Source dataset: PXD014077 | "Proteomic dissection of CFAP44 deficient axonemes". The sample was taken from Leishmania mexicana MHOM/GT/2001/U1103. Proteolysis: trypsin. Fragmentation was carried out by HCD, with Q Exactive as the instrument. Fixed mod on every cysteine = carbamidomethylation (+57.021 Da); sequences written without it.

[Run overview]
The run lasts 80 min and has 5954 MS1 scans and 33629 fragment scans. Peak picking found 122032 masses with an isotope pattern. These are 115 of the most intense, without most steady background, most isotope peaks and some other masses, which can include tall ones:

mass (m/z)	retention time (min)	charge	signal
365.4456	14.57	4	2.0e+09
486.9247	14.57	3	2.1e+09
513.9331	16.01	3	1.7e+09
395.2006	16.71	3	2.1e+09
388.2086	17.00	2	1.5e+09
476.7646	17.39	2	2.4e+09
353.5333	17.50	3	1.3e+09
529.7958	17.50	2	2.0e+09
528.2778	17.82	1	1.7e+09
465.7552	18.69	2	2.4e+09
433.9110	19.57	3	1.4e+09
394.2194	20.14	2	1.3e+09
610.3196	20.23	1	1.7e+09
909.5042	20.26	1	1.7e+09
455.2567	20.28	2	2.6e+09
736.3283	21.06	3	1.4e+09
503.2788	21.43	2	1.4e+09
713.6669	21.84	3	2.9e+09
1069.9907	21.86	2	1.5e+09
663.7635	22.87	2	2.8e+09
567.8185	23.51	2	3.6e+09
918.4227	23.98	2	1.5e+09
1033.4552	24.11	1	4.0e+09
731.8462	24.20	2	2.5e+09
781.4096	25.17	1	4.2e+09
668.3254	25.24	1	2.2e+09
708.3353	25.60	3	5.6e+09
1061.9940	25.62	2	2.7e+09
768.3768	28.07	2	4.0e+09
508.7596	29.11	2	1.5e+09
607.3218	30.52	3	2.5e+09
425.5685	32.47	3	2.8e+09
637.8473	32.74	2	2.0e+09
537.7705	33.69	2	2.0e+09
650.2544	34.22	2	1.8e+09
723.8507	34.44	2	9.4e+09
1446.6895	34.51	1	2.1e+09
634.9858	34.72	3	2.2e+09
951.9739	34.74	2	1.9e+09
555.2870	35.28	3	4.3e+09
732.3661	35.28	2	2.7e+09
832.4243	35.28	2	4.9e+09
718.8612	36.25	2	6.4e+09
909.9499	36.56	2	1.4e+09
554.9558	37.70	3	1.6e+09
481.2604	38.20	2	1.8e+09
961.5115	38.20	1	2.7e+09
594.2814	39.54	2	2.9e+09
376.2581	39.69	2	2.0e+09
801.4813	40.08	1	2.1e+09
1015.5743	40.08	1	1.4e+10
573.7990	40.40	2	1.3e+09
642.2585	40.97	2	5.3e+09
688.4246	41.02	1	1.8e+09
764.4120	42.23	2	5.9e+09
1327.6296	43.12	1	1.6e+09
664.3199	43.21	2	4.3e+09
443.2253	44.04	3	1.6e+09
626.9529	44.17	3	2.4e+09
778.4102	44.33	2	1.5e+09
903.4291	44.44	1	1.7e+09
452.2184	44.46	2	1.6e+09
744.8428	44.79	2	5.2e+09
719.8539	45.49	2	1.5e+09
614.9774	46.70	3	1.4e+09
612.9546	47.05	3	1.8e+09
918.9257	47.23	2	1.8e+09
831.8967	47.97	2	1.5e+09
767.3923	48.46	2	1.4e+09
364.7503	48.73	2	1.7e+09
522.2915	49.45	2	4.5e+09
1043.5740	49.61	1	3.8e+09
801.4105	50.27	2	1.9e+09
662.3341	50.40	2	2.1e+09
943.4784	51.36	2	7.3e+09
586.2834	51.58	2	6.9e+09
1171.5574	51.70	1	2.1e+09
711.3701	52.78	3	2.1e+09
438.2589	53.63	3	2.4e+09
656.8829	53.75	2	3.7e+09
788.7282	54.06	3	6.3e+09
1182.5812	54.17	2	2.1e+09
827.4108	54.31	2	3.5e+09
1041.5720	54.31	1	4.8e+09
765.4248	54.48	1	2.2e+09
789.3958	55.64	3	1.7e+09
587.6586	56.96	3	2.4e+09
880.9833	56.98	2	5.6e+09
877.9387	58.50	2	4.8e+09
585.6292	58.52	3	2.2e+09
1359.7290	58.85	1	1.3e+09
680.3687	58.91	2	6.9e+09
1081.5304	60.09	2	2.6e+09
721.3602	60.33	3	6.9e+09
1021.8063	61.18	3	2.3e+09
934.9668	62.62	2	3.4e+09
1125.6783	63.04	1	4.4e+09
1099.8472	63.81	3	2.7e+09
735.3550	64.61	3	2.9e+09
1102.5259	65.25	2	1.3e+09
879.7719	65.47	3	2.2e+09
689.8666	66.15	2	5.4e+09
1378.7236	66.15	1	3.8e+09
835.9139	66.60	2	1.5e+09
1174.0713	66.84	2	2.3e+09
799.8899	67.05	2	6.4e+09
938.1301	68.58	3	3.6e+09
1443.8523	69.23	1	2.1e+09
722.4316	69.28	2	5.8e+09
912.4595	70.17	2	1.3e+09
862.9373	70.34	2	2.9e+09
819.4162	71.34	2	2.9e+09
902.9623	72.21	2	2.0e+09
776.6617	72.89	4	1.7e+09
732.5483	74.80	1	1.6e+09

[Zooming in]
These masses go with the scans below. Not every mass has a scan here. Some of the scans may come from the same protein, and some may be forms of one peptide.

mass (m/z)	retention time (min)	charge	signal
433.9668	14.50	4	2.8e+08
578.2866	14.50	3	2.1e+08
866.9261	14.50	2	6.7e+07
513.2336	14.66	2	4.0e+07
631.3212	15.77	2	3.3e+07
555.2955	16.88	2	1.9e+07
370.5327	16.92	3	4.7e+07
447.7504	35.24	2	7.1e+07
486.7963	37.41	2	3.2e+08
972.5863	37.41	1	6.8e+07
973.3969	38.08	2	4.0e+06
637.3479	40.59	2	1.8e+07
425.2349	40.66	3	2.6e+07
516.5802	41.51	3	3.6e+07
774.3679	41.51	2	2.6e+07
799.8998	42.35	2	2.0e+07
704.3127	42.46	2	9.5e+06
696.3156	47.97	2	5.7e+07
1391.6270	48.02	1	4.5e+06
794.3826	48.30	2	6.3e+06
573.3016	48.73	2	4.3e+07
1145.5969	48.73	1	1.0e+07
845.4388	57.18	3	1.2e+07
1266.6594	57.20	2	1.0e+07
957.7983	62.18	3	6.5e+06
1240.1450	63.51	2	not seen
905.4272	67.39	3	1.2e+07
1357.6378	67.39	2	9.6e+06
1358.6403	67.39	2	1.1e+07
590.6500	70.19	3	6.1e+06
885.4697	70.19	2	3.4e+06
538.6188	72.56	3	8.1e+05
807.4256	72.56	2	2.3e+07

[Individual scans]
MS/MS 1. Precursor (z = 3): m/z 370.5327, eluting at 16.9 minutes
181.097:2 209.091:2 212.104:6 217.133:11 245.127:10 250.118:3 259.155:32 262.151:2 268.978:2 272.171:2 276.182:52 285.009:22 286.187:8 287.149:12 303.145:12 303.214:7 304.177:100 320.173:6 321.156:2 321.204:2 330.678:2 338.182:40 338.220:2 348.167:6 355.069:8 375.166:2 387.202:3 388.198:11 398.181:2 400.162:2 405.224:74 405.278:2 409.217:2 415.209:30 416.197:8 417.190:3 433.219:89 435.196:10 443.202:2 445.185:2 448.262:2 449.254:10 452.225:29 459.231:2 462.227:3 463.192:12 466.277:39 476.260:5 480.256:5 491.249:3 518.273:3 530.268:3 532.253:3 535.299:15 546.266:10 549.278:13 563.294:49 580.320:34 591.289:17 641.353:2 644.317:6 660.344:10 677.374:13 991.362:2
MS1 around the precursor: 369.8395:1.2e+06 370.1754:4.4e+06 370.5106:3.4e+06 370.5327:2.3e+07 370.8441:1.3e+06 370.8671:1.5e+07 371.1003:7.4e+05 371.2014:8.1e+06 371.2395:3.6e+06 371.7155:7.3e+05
Top candidate: RFEPNYRK
Match probability: 99%
Protein: 40S ribosomal protein S24 (LMXM_36_2860, E9AT64)
Peak labels:
303.214 y2
466.277 y3
580.320 y4
677.374 y5
304.177 b2
433.219 b3
530.268 b4
644.317 b5
286.187 y2-NH3
449.254 y3-NH3
563.294 y4-NH3
660.344 y5-NH3
330.678 y5-NH3++
287.149 b2-NH3
415.209 b3-H2O
416.197 b3-NH3
276.182 a2
405.224 a3
212.104 PN internal
320.173 YR internal
375.166 PNY internal

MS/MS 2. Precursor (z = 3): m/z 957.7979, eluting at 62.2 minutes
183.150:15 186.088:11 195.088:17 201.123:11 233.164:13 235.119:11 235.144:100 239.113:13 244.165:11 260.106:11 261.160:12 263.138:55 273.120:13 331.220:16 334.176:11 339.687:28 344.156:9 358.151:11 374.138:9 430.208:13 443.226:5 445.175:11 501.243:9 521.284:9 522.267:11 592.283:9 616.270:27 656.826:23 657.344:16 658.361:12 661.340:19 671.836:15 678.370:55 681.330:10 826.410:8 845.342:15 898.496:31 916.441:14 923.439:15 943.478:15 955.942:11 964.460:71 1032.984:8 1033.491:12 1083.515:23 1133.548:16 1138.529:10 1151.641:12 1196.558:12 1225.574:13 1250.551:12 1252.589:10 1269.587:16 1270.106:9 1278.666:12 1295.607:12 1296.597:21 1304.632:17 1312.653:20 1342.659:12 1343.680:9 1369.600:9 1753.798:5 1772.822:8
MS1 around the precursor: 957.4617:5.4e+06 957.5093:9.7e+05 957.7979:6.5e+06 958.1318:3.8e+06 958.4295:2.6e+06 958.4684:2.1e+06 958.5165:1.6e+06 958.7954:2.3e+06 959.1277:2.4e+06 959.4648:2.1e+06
Top candidate: YVASGQVTHPGFQADVCIFDFAERR selected as M+1
Match probability: 90%
Protein: Cilia- and flagella-associated protein 52 (LMXM_28_1110, E9AZS9)
Peak labels:
331.220 y2
678.370 y5
339.687 y5++
1312.653 y10
656.826 y10++
964.460 y16++
1032.984 y17++
1083.515 y18++
1225.574 y21++
1304.632 y23++
263.138 b2
334.176 b3
943.478 b9
661.340 y5-NH3
923.439 y7-NH3
1196.558 y9-NH3
1295.607 y10-NH3
955.942 y16-NH3++
235.144 a2
186.088 GQ internal
201.123 VT internal
233.164 IF-CO internal
235.119 HP internal
239.113 TH internal
260.106 VC internal
261.160 IF internal
273.120 SGQ internal
344.156 ASGQ internal
430.208 PGFQ internal
501.243 PGFQA internal
616.270 PGFQAD internal
1033.491 y17++ isotope

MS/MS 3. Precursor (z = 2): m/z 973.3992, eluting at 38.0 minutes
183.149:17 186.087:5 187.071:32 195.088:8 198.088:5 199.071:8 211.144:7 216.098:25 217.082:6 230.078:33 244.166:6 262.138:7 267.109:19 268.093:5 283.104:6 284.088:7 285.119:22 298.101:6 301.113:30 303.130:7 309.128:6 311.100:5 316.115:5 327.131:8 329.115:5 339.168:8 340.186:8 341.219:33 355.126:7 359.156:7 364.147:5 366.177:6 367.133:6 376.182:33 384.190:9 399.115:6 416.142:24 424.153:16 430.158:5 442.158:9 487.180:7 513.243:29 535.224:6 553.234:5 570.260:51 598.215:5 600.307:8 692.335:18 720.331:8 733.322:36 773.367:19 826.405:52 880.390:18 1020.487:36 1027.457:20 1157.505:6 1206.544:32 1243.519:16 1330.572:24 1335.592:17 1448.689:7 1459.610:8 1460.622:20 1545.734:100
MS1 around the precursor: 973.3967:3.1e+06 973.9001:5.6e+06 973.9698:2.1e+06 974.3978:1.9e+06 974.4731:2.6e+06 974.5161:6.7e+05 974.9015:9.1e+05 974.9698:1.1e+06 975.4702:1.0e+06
Top candidate: DANDAESSEFFYGHNDK
Match probability: 99%
Protein: Cilia- and flagella-associated protein 52 (LMXM_28_1110, E9AZS9)
Peak labels:
262.138 y2
376.182 y3
513.243 y4
570.260 y5
733.322 y6
880.390 y7
1027.457 y8
1243.519 y10
1330.572 y11
1459.610 y12
187.071 b2
301.113 b3
416.142 b4
487.180 b5
359.156 y3-NH3
553.234 y5-NH3
283.104 b3-H2O
284.088 b3-NH3
399.115 b4-NH3
598.215 b6-H2O
298.101 DAE-H2O internal
309.128 GHN internal
316.115 DAE internal
364.147 SEF internal
367.133 HND internal
424.153 GHND internal
430.158 NDAE internal

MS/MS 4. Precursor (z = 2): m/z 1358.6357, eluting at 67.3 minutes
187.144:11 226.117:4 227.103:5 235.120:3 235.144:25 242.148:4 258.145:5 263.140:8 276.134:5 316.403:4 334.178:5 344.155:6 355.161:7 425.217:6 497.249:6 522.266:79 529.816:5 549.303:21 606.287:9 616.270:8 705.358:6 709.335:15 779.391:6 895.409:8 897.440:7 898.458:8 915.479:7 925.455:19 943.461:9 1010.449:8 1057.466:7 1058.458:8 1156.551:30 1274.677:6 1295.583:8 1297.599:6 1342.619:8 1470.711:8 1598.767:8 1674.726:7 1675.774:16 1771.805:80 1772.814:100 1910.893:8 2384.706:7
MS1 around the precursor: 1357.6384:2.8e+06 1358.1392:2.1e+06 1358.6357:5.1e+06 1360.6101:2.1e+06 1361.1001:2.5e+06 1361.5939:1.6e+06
Top candidate: YVASGQVTHPGFQADVCIFDFAER selected as M+2
Match probability: 85%
Also possible: YVASGQVTHPGFQ(deam)ADVCIFDFAER selected as M+1 - 5%
Protein: Cilia- and flagella-associated protein 52 (LMXM_28_1110, E9AZS9)
Peak labels under the best match:
522.266 y4
897.440 y7
1057.466 y8
1156.551 y9
1342.619 y11
1674.726 y14
1771.805 y15
263.140 b2
334.178 b3
606.287 b6
705.358 b7
943.461 b9
925.455 b9-H2O
235.144 a2
235.120 HP internal
258.145 VAS internal
276.134 FQ internal
344.155 ASGQ internal
616.270 PGFQAD internal
1772.814 y15 isotope

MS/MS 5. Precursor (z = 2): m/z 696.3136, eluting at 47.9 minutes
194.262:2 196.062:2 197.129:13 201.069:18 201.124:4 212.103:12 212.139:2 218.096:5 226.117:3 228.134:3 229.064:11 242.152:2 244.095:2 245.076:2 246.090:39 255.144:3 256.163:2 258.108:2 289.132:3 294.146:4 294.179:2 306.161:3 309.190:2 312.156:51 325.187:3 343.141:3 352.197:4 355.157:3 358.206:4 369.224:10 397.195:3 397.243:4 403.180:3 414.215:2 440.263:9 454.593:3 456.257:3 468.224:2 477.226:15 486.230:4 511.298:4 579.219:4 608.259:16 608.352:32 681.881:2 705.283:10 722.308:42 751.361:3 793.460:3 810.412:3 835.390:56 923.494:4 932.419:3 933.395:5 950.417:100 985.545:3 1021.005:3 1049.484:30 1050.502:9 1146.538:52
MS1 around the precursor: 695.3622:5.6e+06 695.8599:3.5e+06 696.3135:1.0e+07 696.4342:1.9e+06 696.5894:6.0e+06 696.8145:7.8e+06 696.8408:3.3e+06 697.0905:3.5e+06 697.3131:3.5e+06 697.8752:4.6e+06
Top candidate: MNPVDINMGNMR
Match probability: 99%
Protein: Cilia- and flagella-associated protein 52 (LMXM_28_1110, E9AZS9)
Peak labels:
306.161 y2
477.226 y4
608.259 y5
722.308 y6
835.390 y7
950.417 y8
1049.484 y9
1146.538 y10
246.090 b2
343.141 b3
289.132 y2-NH3
403.180 y3-NH3
705.283 y6-NH3
933.395 y8-NH3
229.064 b2-NH3
218.096 a2
197.129 PV internal
212.103 NP internal
228.134 IN internal
312.156 PVD internal

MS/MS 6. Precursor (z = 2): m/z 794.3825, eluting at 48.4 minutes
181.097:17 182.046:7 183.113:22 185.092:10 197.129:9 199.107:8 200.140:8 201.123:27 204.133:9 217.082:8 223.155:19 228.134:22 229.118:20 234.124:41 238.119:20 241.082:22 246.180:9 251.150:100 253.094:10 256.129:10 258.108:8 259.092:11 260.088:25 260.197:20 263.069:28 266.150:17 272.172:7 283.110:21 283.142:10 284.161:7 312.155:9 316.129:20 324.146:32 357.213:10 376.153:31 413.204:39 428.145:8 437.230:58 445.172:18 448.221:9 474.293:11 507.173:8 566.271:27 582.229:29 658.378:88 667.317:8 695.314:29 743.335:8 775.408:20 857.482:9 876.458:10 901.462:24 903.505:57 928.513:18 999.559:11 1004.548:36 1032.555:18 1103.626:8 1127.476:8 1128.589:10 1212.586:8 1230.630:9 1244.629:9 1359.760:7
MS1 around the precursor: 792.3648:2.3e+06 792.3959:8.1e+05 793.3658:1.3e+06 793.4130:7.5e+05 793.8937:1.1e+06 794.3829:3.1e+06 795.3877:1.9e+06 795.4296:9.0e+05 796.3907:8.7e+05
Top candidate: SDGAEEAAAQVAALER
Match probability: 65%
Also possible: LDM(ox)YFGADPSVEVK selected as M+1 - 10%
Protein: Protein FAM184A/B N-terminal domain-containing protein (LMXM_34_4870, E9B715), if the peptide is right
Peak labels under the best match:
658.378 y6
857.482 y8
928.513 y9
999.559 y10
1128.589 y11
260.088 b3

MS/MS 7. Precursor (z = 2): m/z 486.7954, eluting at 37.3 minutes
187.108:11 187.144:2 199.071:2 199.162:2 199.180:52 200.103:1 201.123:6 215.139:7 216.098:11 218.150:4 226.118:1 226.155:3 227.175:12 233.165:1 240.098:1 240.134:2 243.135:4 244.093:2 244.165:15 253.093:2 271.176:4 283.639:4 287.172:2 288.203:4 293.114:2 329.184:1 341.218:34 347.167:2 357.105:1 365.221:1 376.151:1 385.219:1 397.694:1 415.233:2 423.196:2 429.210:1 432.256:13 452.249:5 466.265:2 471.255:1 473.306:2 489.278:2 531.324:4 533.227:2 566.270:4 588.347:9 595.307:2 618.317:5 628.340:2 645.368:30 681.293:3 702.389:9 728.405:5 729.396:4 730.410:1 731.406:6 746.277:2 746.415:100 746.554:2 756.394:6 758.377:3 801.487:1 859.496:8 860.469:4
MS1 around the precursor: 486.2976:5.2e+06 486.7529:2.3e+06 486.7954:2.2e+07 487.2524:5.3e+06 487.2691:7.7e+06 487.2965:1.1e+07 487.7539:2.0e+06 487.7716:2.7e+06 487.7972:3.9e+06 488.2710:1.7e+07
Top candidate: LITGGVGSLR
Match probability: 99%
Protein: Cilia- and flagella-associated protein 52 (LMXM_28_1110, E9AZS9)
Peak labels:
288.203 y2
432.256 y4
531.324 y5
588.347 y6
645.368 y7
746.415 y8
859.496 y9
227.175 b2
271.176 y2-NH3
415.233 y4-NH3
628.340 y7-NH3
728.405 y8-H2O
729.396 y8-NH3
199.180 a2
187.144 IT-CO internal
201.123 SL internal
215.139 IT internal
216.098 TGG internal
329.184 ITGG internal

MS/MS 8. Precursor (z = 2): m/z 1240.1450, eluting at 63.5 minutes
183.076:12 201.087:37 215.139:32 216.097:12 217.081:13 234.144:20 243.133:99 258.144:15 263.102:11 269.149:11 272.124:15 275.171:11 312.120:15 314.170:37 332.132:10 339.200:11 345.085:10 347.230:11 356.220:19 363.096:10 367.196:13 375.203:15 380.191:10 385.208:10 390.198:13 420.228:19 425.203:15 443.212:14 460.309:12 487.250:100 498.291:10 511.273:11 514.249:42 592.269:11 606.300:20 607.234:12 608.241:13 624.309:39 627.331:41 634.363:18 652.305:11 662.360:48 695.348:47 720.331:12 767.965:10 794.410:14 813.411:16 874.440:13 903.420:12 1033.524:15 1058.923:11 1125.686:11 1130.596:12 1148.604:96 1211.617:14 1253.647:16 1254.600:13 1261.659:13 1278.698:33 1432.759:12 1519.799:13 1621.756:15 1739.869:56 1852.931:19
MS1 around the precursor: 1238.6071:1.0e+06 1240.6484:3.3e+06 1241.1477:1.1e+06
Top candidate: LELEAALGYSGNLPGSLVAHPDQK
Match probability: 99%
Protein: Cilia- and flagella-associated protein 52 (LMXM_28_1110, E9AZS9)
Peak labels:
275.171 y2
390.198 y3
487.250 y4
624.309 y5
695.348 y6
794.410 y7
1148.604 y11
1432.759 y14
1519.799 y15
1739.869 y17
1852.931 y18
243.133 b2
356.220 b3
627.331 b6
258.144 y2-NH3
606.300 y5-H2O
1130.596 y11-H2O
215.139 a2
183.076 EA-H2O internal
201.087 EA internal
272.124 EAA internal
314.170 LEA internal
385.208 LEAA internal
443.212 ELEA internal

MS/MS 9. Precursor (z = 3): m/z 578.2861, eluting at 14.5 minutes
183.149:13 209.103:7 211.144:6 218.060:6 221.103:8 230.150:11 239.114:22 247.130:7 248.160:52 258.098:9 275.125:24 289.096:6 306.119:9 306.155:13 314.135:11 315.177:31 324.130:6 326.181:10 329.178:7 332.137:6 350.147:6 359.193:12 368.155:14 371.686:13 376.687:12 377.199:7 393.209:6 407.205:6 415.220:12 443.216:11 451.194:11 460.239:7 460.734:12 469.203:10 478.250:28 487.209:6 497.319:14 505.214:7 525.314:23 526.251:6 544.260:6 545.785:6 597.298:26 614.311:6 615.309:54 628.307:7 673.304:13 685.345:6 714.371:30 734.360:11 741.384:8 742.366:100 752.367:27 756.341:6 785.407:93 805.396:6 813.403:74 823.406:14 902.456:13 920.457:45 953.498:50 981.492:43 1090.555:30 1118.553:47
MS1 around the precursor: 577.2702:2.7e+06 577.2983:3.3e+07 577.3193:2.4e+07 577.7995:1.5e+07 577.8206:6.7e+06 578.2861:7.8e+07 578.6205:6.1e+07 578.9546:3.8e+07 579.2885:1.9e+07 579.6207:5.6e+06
Top candidate: TGRPLCGAPAHHTETK
Match probability: 90%
Protein: Cilia- and flagella-associated protein 52 (LMXM_28_1110, E9AZS9)
Peak labels:
248.160 y2
377.199 y3
478.250 y4
615.309 y5
752.367 y6
376.687 y6++
823.406 y7
920.457 y8
460.734 y8++
315.177 b3
525.314 b5
685.345 b6
742.366 b7
371.686 b7++
813.403 b8
407.205 b8++
981.492 b10
1118.553 b11
628.307 b12++
230.150 y2-H2O
359.193 y3-H2O
460.239 y4-H2O
597.298 y5-H2O
734.360 y6-H2O
805.396 y7-H2O
902.456 y8-H2O
497.319 a5
714.371 a7
785.407 a8
953.498 a10
1090.555 a11
183.149 PL-CO internal
209.103 AH internal
211.144 PL internal
218.060 CG internal
221.103 HT-H2O internal
239.114 HT internal
247.130 HH-CO internal
275.125 HH internal
289.096 CGA internal
306.155 PAH internal
350.147 HTE-H2O internal
368.155 HTE internal
443.216 PAHH internal
469.203 HTET internal
505.214 HHTE internal
544.260 PAHHT internal
673.304 PAHHTE internal

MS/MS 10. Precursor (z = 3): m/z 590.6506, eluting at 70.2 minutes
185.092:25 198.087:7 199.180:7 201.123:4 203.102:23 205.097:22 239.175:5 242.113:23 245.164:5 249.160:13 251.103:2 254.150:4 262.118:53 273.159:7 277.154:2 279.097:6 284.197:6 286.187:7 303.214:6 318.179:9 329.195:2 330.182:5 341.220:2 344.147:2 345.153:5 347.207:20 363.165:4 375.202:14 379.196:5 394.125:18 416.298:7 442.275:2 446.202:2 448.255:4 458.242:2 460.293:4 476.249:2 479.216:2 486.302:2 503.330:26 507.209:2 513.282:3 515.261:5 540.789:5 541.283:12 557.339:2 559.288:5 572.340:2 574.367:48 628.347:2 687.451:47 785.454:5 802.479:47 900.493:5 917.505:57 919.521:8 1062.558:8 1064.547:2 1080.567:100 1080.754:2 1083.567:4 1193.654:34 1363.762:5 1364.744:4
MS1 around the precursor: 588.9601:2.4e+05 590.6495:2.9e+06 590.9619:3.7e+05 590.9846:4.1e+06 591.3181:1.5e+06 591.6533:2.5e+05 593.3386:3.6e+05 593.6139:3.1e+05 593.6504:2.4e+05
Top candidate: TTGFGLIYDDLASLKR
Match probability: 99%
Protein: 40S ribosomal protein S24 (LMXM_36_2860, E9AT64)
Peak labels:
303.214 y2
416.298 y3
503.330 y4
574.367 y5
687.451 y6
802.479 y7
917.505 y8
1080.567 y9
540.789 y9++
1193.654 y10
1363.762 y12
203.102 b2
286.187 y2-NH3
486.302 y4-NH3
557.339 y5-NH3
785.454 y7-NH3
1062.558 y9-H2O
185.092 b2-H2O
242.113 b3-H2O
446.202 b5-H2O
559.288 b6-H2O
201.123 SL internal
205.097 GF internal
249.160 IY-CO internal
251.103 YD-CO internal
262.118 GFG internal
277.154 IY internal
279.097 YD internal
284.197 GLI internal
318.179 FGL internal
344.147 DDL internal
363.165 TGFG internal
375.202 GFGL internal
394.125 YDD internal
507.209 IYDD internal

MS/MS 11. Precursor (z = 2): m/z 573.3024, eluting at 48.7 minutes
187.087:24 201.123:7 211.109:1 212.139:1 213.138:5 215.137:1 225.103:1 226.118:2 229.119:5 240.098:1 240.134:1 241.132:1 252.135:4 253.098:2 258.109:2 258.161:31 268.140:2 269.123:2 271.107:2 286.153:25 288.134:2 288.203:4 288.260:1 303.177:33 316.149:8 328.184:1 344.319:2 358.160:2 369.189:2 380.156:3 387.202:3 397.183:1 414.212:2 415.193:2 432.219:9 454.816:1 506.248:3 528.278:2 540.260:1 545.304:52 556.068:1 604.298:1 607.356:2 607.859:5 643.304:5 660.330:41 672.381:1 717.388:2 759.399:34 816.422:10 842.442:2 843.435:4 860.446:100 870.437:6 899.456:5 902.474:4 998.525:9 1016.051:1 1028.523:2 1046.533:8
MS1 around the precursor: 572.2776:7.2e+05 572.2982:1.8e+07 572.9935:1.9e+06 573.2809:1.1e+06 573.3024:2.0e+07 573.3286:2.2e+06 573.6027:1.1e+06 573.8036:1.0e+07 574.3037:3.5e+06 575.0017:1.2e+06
Top candidate: VWTVDLEQR
Match probability: 99%
Protein: Cilia- and flagella-associated protein 52 (LMXM_28_1110, E9AZS9)
Peak labels:
303.177 y2
432.219 y3
545.304 y4
660.330 y5
759.399 y6
860.446 y7
1046.533 y8
286.153 b2
387.202 b3
414.212 y3-H2O
415.193 y3-NH3
528.278 y4-NH3
643.304 y5-NH3
842.442 y7-H2O
1028.523 y8-H2O
369.189 b3-H2O
258.161 a2
201.123 TV internal
229.119 DL internal
240.098 EQ-H2O internal
258.109 EQ internal
288.134 WT internal
316.149 TVD internal
328.184 VDL internal
358.160 DLE internal

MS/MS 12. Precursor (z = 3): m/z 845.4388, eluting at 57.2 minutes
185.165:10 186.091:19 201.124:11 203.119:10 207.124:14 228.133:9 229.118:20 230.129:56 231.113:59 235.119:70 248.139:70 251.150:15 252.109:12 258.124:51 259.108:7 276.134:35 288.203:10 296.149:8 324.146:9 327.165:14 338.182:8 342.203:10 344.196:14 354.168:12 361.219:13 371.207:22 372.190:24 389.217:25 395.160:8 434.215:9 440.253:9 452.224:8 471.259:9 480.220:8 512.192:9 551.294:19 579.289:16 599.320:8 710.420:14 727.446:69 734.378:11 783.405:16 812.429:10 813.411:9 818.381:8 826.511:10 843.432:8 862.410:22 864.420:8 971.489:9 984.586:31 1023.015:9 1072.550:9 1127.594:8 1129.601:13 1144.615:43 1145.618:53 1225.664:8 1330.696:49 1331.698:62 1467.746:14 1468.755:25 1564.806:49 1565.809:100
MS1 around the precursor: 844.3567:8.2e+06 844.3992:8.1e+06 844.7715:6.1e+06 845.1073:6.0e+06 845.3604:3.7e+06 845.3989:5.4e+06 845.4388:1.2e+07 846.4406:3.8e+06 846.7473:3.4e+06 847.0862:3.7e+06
Top candidate: QFIVEVNHPHWCGTVPTQLIR selected as M+3
Match probability: 75%
Also possible: QFIVEVN(deam)HPHWCGTVPTQLIR selected as M+2 - 25%
Protein: 40S ribosomal protein S24 (LMXM_36_2860, E9AT64)
Peak labels under the best match:
288.203 y2
727.446 y6
826.511 y7
984.586 y9
1144.615 y10
1330.696 y11
1467.746 y12
734.378 y12++
1564.806 y13
276.134 b2
389.217 b3
710.420 y6-NH3
1127.594 y10-NH3
258.124 b2-H2O
259.108 b2-NH3
371.207 b3-H2O
372.190 b3-NH3
471.259 b4-NH3
599.320 b5-H2O
812.429 b7-H2O
813.411 b7-NH3
248.139 a2
361.219 a3
201.124 TV internal
207.124 HP-CO internal
229.118 VE internal
235.119 HP internal
252.109 NH internal
296.149 HW-CO internal
324.146 HW internal
327.165 PTQ internal
342.203 IVE internal
440.253 PTQL internal
480.220 EVNH internal
1145.618 y10 isotope
1331.698 y11 isotope
1468.755 y12 isotope
1565.809 y13 isotope

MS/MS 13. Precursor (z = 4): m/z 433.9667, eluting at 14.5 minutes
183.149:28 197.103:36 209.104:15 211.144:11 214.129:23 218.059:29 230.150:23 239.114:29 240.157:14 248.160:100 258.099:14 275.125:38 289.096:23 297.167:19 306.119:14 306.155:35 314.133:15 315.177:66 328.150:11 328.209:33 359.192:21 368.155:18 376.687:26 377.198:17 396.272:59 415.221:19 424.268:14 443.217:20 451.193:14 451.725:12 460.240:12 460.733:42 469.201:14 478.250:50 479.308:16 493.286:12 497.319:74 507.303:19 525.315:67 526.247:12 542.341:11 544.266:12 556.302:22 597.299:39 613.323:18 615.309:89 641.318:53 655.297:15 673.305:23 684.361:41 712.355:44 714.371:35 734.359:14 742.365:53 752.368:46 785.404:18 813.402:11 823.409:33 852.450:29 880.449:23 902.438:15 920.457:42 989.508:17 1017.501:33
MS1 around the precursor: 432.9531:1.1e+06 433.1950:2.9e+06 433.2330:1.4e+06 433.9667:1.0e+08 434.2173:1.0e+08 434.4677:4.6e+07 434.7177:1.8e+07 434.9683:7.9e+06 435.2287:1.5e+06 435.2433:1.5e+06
The same neutral mass as scan 9, at another charge and at about the same time. The peaks in common include scan 9's y2, y4, y5, y6, y6++, y7, y8 and y8++.
Top candidate: TGRPLCGAPAHHTETK
Match probability: 90%
Protein: Cilia- and flagella-associated protein 52 (LMXM_28_1110, E9AZS9)
Peak labels:
248.160 y2
478.250 y4
615.309 y5
752.368 y6
376.687 y6++
823.409 y7
920.457 y8
460.733 y8++
315.177 b3
525.315 b5
742.365 b7
813.402 b8
230.150 y2-H2O
359.192 y3-H2O
460.240 y4-H2O
597.299 y5-H2O
734.359 y6-H2O
902.438 y8-H2O
451.725 y8-H2O++
297.167 b3-H2O
507.303 b5-H2O
497.319 a5
714.371 a7
785.404 a8
183.149 PL-CO internal
209.104 AH internal
211.144 PL internal
214.129 GR internal
218.059 CG internal
239.114 HT internal
275.125 HH internal
289.096 CGA internal
306.155 PAH internal
368.155 HTE internal
424.268 GRPL internal
443.217 PAHH internal
469.201 HTET internal
673.305 PAHHTE internal

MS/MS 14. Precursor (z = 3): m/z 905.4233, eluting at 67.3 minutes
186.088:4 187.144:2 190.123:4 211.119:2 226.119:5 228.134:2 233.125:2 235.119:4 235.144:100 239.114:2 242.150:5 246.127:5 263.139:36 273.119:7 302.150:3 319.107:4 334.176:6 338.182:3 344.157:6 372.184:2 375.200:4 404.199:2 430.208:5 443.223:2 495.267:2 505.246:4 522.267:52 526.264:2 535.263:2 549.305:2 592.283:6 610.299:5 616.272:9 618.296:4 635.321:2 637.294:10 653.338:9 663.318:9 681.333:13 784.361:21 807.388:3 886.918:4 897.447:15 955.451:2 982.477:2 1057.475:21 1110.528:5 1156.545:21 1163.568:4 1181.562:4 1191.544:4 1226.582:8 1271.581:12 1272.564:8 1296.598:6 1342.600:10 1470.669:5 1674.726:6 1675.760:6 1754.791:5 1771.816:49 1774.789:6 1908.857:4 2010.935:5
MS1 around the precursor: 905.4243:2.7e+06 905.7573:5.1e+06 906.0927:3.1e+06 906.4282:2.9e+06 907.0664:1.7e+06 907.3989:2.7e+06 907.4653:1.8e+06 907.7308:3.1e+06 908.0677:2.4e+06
Top candidate: YVASGQVTHPGFQADVCIFDFAER
Match probability: 90%
Protein: Cilia- and flagella-associated protein 52 (LMXM_28_1110, E9AZS9)
Peak labels:
375.200 y3
522.267 y4
637.294 y5
784.361 y6
897.447 y7
1057.475 y8
1156.545 y9
1271.581 y10
1342.600 y11
1470.669 y12
1771.816 y15
1908.857 y16
1226.582 y22++
263.139 b2
334.176 b3
505.246 y4-NH3
1754.791 y15-NH3
235.144 a2
186.088 GQ internal
211.119 TH-CO internal
228.134 QV internal
235.119 HP internal
239.114 TH internal
273.119 SGQ internal
302.150 PGF internal
338.182 VTH internal
344.157 ASGQ internal
430.208 PGFQ internal
616.272 PGFQAD internal

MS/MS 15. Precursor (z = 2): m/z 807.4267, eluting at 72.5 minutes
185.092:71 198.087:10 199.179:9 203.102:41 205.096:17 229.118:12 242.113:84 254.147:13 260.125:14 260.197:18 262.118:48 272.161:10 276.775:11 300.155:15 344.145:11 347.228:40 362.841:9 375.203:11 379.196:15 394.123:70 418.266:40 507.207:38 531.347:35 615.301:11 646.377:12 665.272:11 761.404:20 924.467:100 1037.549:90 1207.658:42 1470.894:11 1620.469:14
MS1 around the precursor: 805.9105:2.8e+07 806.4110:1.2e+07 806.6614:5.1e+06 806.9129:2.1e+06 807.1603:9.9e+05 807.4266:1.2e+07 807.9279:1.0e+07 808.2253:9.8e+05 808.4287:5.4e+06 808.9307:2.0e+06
Against scan 10, the neutral mass is about 156.09 Da lighter. Shared peaks include that scan's b2. Moved by the same mass: that scan's y5 to 418.266 (y4 here), y6 to 531.347 (y5 here), y7 to 646.377 (y6 here), y8 to 761.404 (y7 here), y9 to 924.467 (y8 here).
Top candidate: TTGFGLIYDDLASLK
Match probability: 99%
Protein: 40S ribosomal protein S24 (LMXM_36_2860, E9AT64)
Peak labels:
260.197 y2
347.228 y3
418.266 y4
531.347 y5
646.377 y6
761.404 y7
924.467 y8
1037.549 y9
1207.658 y11
203.102 b2
260.125 b3
185.092 b2-H2O
242.113 b3-H2O
205.096 GF internal
229.118 DL internal
262.118 GFG internal
272.161 LAS internal
300.155 DLA internal
344.145 DDL internal
375.203 GFGL internal
394.123 YDD internal
507.207 IYDD internal

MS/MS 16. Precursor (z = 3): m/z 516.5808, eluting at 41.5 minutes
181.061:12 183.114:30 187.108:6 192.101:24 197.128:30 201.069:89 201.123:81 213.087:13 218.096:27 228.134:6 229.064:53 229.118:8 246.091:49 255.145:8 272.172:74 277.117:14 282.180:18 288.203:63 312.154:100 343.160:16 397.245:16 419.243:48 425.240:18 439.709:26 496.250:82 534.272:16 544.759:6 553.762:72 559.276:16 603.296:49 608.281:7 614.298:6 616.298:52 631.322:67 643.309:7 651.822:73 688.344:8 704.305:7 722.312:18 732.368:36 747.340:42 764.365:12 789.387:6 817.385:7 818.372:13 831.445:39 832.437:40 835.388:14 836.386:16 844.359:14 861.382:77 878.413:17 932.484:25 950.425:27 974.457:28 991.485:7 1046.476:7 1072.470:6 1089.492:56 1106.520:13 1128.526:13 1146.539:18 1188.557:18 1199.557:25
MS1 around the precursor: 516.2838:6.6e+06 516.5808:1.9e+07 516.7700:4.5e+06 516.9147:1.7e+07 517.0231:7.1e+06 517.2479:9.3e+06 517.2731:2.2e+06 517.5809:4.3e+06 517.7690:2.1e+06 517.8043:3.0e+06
Against scan 5, this peptide measures about 156.11 Da heavier. Recurring here: that scan's b2. Shifted by that mass: scan 5's y5 to 764.365 (y6 here), y6 to 878.413 (y7 here), y7 to 991.485 (y8 here), y8 to 1106.520 (y9 here).
Top candidate: MNPVDINMGNMRR
Match probability: 99%
Protein: Cilia- and flagella-associated protein 52 (LMXM_28_1110, E9AZS9)
Peak labels:
764.365 y6
878.413 y7
439.709 y7++
991.485 y8
496.250 y8++
1106.520 y9
553.762 y9++
603.296 y10++
651.822 y11++
246.091 b2
559.276 y4-NH3
616.298 y5-NH3
747.340 y6-NH3
861.382 y7-NH3
974.457 y8-NH3
1089.492 y9-NH3
544.759 y9-H2O++
1188.557 y10-NH3
643.309 y11-NH3++
229.064 b2-NH3
218.096 a2
197.128 PV internal
228.134 IN internal
229.118 DI internal
312.154 PVD internal
343.160 DIN internal
425.240 PVDI internal
Looks chimeric with: VTVTPDIMR (2+), giving b2 201.123, y3 419.243, y4 534.272, y5 631.322, y6 732.368, y8 932.484

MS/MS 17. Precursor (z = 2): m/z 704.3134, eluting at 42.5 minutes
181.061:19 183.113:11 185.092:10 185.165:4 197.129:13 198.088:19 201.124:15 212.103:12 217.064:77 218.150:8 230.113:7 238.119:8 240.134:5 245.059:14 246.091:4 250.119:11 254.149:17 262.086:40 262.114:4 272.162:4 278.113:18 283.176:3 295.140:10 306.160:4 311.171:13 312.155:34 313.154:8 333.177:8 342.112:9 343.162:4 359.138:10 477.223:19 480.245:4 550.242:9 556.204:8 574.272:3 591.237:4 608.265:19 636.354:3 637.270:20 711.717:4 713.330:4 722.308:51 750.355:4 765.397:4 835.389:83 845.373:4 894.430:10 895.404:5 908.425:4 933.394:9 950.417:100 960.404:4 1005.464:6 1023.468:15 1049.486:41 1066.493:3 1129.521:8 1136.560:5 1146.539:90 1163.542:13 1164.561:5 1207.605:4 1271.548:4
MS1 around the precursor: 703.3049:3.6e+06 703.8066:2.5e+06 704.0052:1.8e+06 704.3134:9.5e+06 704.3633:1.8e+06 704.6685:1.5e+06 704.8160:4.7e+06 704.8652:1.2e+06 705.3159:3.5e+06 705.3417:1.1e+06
Compared with scan 5, this peptide measures about 16.00 Da heavier. The peaks in common include scan 5's y2, y4, y5, y6, y7, y8, y9 and y10. Shifted by that mass: that scan's b2 to 262.086, b3 to 359.138.
Top candidate: M(ox)NPVDINMGNMR
Match probability: 99%
Protein: Cilia- and flagella-associated protein 52 (LMXM_28_1110, E9AZS9)
Peak labels:
306.160 y2
477.223 y4
608.265 y5
722.308 y6
835.389 y7
950.417 y8
1049.486 y9
1146.539 y10
262.086 b2
359.138 b3
591.237 y5-NH3
933.394 y8-NH3
1129.521 y10-NH3
198.088 b2-CH4SO
245.059 b2-NH3
295.140 b3-CH4SO
342.112 b3-NH3
556.204 b5-NH3
197.129 PV internal
212.103 NP internal
246.091 NM internal
311.171 NPV internal
312.155 PVD internal
343.162 DIN internal
Looks chimeric with: AASVAAGSFNAPSAASLSSCQR (3+), giving b3 230.113, y4 550.242, y5 637.270, y6 750.355, y8 908.425, y10 1066.493, y11 1163.542

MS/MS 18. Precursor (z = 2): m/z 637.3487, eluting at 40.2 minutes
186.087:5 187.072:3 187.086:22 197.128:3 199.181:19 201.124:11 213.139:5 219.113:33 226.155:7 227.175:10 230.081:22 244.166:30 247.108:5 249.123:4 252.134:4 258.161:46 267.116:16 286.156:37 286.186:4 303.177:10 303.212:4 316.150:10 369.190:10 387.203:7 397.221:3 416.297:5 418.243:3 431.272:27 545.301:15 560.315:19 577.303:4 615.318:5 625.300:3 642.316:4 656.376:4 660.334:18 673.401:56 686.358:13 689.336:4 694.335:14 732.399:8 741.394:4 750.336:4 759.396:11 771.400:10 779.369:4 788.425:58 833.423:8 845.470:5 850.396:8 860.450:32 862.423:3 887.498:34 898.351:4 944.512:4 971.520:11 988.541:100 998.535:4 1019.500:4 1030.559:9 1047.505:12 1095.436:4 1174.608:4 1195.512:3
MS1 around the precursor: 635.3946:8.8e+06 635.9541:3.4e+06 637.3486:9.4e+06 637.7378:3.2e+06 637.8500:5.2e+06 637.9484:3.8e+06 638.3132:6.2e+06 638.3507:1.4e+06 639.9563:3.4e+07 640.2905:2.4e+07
Against scan 11, the neutral mass is about 128.09 Da heavier. Shared peaks include scan 11's b2 and b3. Shifted by that mass: that scan's y2 to 431.272 (y3 here), y3 to 560.315 (y4 here), y4 to 673.401 (y5 here), y5 to 788.425 (y6 here), y6 to 887.498 (y7 here).
Top candidate: VWTVDLEQRK
Match probability: 99%
Protein: Cilia- and flagella-associated protein 52 (LMXM_28_1110, E9AZS9)
Peak labels:
303.212 y2
431.272 y3
560.315 y4
673.401 y5
788.425 y6
887.498 y7
988.541 y8
1174.608 y9
286.156 b2
387.203 b3
286.186 y2-NH3
656.376 y5-NH3
771.400 y6-NH3
971.520 y8-NH3
369.190 b3-H2O
258.161 a2
201.124 TV internal
316.150 TVD internal

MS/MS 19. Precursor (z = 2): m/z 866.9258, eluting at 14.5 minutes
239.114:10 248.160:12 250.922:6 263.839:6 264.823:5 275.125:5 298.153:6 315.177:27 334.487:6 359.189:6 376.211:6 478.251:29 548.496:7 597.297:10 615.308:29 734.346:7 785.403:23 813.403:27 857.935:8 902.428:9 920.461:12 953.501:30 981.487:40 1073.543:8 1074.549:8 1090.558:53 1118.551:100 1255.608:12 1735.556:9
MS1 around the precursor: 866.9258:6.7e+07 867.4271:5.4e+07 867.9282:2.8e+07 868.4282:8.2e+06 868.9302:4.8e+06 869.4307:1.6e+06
Same neutral mass as scan 9, in a different charge state and at about the same time. Recurring here: that scan's b3, b8, b10, b11, y2, y4, y5 and y8.
Top candidate: TGRPLCGAPAHHTETK
Match probability: 90%
Protein: Cilia- and flagella-associated protein 52 (LMXM_28_1110, E9AZS9)
Peak labels:
248.160 y2
478.251 y4
615.308 y5
920.461 y8
315.177 b3
813.403 b8
981.487 b10
1118.551 b11
1255.608 b12
359.189 y3-H2O
597.297 y5-H2O
298.153 b3-NH3
785.403 a8
953.501 a10
1090.558 a11
239.114 HT internal
275.125 HH internal

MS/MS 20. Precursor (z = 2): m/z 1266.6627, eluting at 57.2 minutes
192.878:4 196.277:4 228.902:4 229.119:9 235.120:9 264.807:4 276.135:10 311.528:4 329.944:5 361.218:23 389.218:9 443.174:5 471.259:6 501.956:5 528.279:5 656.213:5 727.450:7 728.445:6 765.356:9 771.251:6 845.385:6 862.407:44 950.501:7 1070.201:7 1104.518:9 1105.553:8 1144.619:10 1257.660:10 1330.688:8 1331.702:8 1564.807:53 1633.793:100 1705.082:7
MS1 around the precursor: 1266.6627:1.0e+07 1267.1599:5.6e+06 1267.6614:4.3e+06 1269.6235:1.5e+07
Top candidate: QFIVEVNHPHWCGTVPTQLIR selected as M+1
Match probability: 85%
Protein: 40S ribosomal protein S24 (LMXM_36_2860, E9AT64)
Peak labels:
727.450 y6
1144.619 y10
1330.688 y11
1564.807 y13
276.135 b2
389.218 b3
471.259 b4-NH3
765.356 b12-H2O++
1331.702 y11 isotope

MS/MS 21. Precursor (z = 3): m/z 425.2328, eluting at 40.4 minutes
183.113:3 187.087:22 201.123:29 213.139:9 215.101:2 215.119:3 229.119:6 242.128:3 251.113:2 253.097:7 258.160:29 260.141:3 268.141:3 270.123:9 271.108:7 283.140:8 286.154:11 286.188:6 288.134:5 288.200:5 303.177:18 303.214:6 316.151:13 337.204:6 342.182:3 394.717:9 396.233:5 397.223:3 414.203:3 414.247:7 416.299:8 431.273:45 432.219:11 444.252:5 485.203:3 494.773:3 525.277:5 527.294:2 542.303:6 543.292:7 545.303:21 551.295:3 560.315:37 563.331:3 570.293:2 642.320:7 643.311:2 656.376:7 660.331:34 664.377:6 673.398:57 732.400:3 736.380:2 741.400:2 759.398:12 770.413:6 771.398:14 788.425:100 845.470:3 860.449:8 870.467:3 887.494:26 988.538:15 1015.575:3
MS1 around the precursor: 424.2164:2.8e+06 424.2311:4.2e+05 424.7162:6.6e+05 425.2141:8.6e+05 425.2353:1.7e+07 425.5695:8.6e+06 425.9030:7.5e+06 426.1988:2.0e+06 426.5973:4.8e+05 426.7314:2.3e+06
The same neutral mass as scan 18, in a different charge state and at about the same time. Shared peaks include that scan's b2, y2, y3, y4, y5, y6, y7 and y8.
Top candidate: VWTVDLEQRK
Match probability: 90%
Protein: Cilia- and flagella-associated protein 52 (LMXM_28_1110, E9AZS9)
Peak labels:
303.214 y2
431.273 y3
560.315 y4
673.398 y5
337.204 y5++
788.425 y6
394.717 y6++
887.494 y7
444.252 y7++
988.538 y8
494.773 y8++
286.154 b2
286.188 y2-NH3
414.247 y3-NH3
542.303 y4-H2O
543.292 y4-NH3
656.376 y5-NH3
770.413 y6-H2O
771.398 y6-NH3
870.467 y7-NH3
268.141 b2-H2O
258.160 a2
183.113 TV-H2O internal
201.123 TV internal
215.101 VD internal
229.119 DL internal
260.141 WT-CO internal
270.123 WT-H2O internal
288.134 WT internal
316.151 TVD internal
527.294 LEQR internal

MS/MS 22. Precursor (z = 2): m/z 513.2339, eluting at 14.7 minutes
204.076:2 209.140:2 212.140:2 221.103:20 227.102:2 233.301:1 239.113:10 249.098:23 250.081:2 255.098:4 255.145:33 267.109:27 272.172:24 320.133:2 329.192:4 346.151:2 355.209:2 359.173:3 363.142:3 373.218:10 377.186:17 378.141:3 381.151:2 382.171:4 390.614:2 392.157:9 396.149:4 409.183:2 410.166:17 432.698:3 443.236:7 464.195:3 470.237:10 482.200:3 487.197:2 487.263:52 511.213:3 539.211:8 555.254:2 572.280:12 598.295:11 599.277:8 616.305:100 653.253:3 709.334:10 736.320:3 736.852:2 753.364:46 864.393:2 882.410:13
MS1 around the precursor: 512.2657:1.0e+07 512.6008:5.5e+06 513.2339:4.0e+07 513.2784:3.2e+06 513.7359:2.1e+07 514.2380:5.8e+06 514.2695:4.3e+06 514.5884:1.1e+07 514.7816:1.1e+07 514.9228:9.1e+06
Top candidate: (ac)-TEHENTPR
Match probability: 99%
Protein: Cilia- and flagella-associated protein 52 (LMXM_28_1110, E9AZS9)
Peak labels:
272.172 y2
373.218 y3
487.263 y4
616.305 y5
753.364 y6
377.186 y6++
882.410 y7
410.166 b3
539.211 b4
653.253 b5
255.145 y2-NH3
355.209 y3-H2O
470.237 y4-NH3
598.295 y5-H2O
599.277 y5-NH3
864.393 y7-H2O
432.698 y7-H2O++
255.098 b2-H2O
392.157 b3-H2O
382.171 a3
511.213 a4
239.113 EH-CO internal
249.098 EH-H2O internal
267.109 EH internal
363.142 HEN-H2O internal
378.141 EHE-H2O internal
381.151 HEN internal
396.149 EHE internal
482.200 HENT internal

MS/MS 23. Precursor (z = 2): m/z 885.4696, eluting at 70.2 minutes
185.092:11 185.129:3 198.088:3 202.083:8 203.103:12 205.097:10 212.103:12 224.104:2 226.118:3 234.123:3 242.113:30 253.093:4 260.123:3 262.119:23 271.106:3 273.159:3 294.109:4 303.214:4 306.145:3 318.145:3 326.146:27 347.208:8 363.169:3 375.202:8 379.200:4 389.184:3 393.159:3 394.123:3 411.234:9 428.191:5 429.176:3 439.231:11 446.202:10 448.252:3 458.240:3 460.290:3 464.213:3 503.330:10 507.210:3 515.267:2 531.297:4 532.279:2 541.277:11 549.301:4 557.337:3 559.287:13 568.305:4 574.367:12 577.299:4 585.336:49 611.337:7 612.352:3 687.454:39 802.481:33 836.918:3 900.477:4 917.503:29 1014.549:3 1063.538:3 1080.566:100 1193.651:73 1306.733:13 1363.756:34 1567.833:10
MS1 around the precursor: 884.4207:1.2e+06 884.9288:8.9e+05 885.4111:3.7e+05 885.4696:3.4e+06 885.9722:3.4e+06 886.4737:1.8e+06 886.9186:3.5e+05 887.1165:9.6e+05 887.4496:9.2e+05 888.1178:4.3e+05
The same neutral mass as scan 10, in a different charge state and at about the same time. The peaks in common include scan 10's y4, y5, y6, y7, y8, y9, y10 and y12.
Top candidate: TTGFGLIYDDLASLKR
Match probability: 90%
Protein: 40S ribosomal protein S24 (LMXM_36_2860, E9AT64)
Peak labels:
303.214 y2
503.330 y4
574.367 y5
687.454 y6
802.481 y7
917.503 y8
1080.566 y9
1193.651 y10
1306.733 y11
1363.756 y12
1567.833 y14
203.103 b2
260.123 b3
464.213 b5
577.299 b6
557.337 y5-NH3
900.477 y8-NH3
1063.538 y9-NH3
532.279 y9-NH3++
185.092 b2-H2O
242.113 b3-H2O
389.184 b4-H2O
446.202 b5-H2O
559.287 b6-H2O
549.301 a6
185.129 LA internal
205.097 GF internal
262.119 GFG internal
306.145 TGF internal
363.169 TGFG internal
375.202 GFGL internal
394.123 YDD internal
507.210 IYDD internal

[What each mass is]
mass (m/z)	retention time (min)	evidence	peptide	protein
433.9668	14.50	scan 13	TGRPLCGAPAHHTETK	Cilia- and flagella-associated protein 52 (E9AZS9)
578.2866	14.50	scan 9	TGRPLCGAPAHHTETK	Cilia- and flagella-associated protein 52 (E9AZS9)
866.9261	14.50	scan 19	TGRPLCGAPAHHTETK	Cilia- and flagella-associated protein 52 (E9AZS9)
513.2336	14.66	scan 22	(ac)-TEHENTPR	Cilia- and flagella-associated protein 52 (E9AZS9)
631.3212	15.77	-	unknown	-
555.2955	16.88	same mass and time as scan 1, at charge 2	RFEPNYRK	40S ribosomal protein S24 (E9AT64)
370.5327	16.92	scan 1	RFEPNYRK	40S ribosomal protein S24 (E9AT64)
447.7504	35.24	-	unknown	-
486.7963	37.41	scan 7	LITGGVGSLR	Cilia- and flagella-associated protein 52 (E9AZS9)
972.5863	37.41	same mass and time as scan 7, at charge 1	LITGGVGSLR	Cilia- and flagella-associated protein 52 (E9AZS9)
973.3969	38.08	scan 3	DANDAESSEFFYGHNDK	Cilia- and flagella-associated protein 52 (E9AZS9)
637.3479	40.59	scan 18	VWTVDLEQRK	Cilia- and flagella-associated protein 52 (E9AZS9)
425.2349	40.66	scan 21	VWTVDLEQRK	Cilia- and flagella-associated protein 52 (E9AZS9)
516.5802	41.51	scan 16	MNPVDINMGNMRR	Cilia- and flagella-associated protein 52 (E9AZS9)
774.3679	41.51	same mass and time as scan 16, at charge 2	MNPVDINMGNMRR	Cilia- and flagella-associated protein 52 (E9AZS9)
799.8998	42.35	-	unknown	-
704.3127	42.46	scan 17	M(ox)NPVDINMGNMR	Cilia- and flagella-associated protein 52 (E9AZS9)
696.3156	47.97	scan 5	MNPVDINMGNMR	Cilia- and flagella-associated protein 52 (E9AZS9)
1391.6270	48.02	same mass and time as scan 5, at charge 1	MNPVDINMGNMR	Cilia- and flagella-associated protein 52 (E9AZS9)
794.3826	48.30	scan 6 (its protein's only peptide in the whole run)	SDGAEEAAAQVAALER (uncertain)	Protein FAM184A/B N-terminal domain-containing protein (E9B715), if the peptide is right (rests on one peptide)
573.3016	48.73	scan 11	VWTVDLEQR	Cilia- and flagella-associated protein 52 (E9AZS9)
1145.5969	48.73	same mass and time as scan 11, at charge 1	VWTVDLEQR	Cilia- and flagella-associated protein 52 (E9AZS9)
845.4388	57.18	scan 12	QFIVEVNHPHWCGTVPTQLIR selected as M+3 (uncertain)	40S ribosomal protein S24 (E9AT64)
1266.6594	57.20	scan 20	QFIVEVNHPHWCGTVPTQLIR selected as M+1	40S ribosomal protein S24 (E9AT64)
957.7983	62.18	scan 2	YVASGQVTHPGFQADVCIFDFAERR selected as M+1	Cilia- and flagella-associated protein 52 (E9AZS9)
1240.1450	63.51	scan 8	LELEAALGYSGNLPGSLVAHPDQK	Cilia- and flagella-associated protein 52 (E9AZS9)
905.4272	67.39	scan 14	YVASGQVTHPGFQADVCIFDFAER	Cilia- and flagella-associated protein 52 (E9AZS9)
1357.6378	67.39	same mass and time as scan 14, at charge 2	YVASGQVTHPGFQADVCIFDFAER	Cilia- and flagella-associated protein 52 (E9AZS9)
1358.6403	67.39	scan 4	YVASGQVTHPGFQADVCIFDFAER selected as M+2	Cilia- and flagella-associated protein 52 (E9AZS9)
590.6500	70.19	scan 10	TTGFGLIYDDLASLKR	40S ribosomal protein S24 (E9AT64)
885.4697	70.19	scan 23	TTGFGLIYDDLASLKR	40S ribosomal protein S24 (E9AT64)
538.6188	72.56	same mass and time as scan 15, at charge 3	TTGFGLIYDDLASLK	40S ribosomal protein S24 (E9AT64)
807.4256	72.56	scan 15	TTGFGLIYDDLASLK	40S ribosomal protein S24 (E9AT64)

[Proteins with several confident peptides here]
- Scans 1, 10, 12, 15, 20 and 23: 4 peptides of 40S ribosomal protein S24 (LMXM_36_2860, E9AT64). These scans cover residues 27-47 and 76-98 of its 137 residues.
- Scans 2, 3, 4, 5, 7, 8, 9, 11, 13, 14, 16, 17, 18, 19, 21 and 22: 11 peptides of Cilia- and flagella-associated protein 52 (LMXM_28_1110, E9AZS9). These scans cover residues 2-33, 47-63, 75-99, 141-156 and 168-200 of its 629 residues.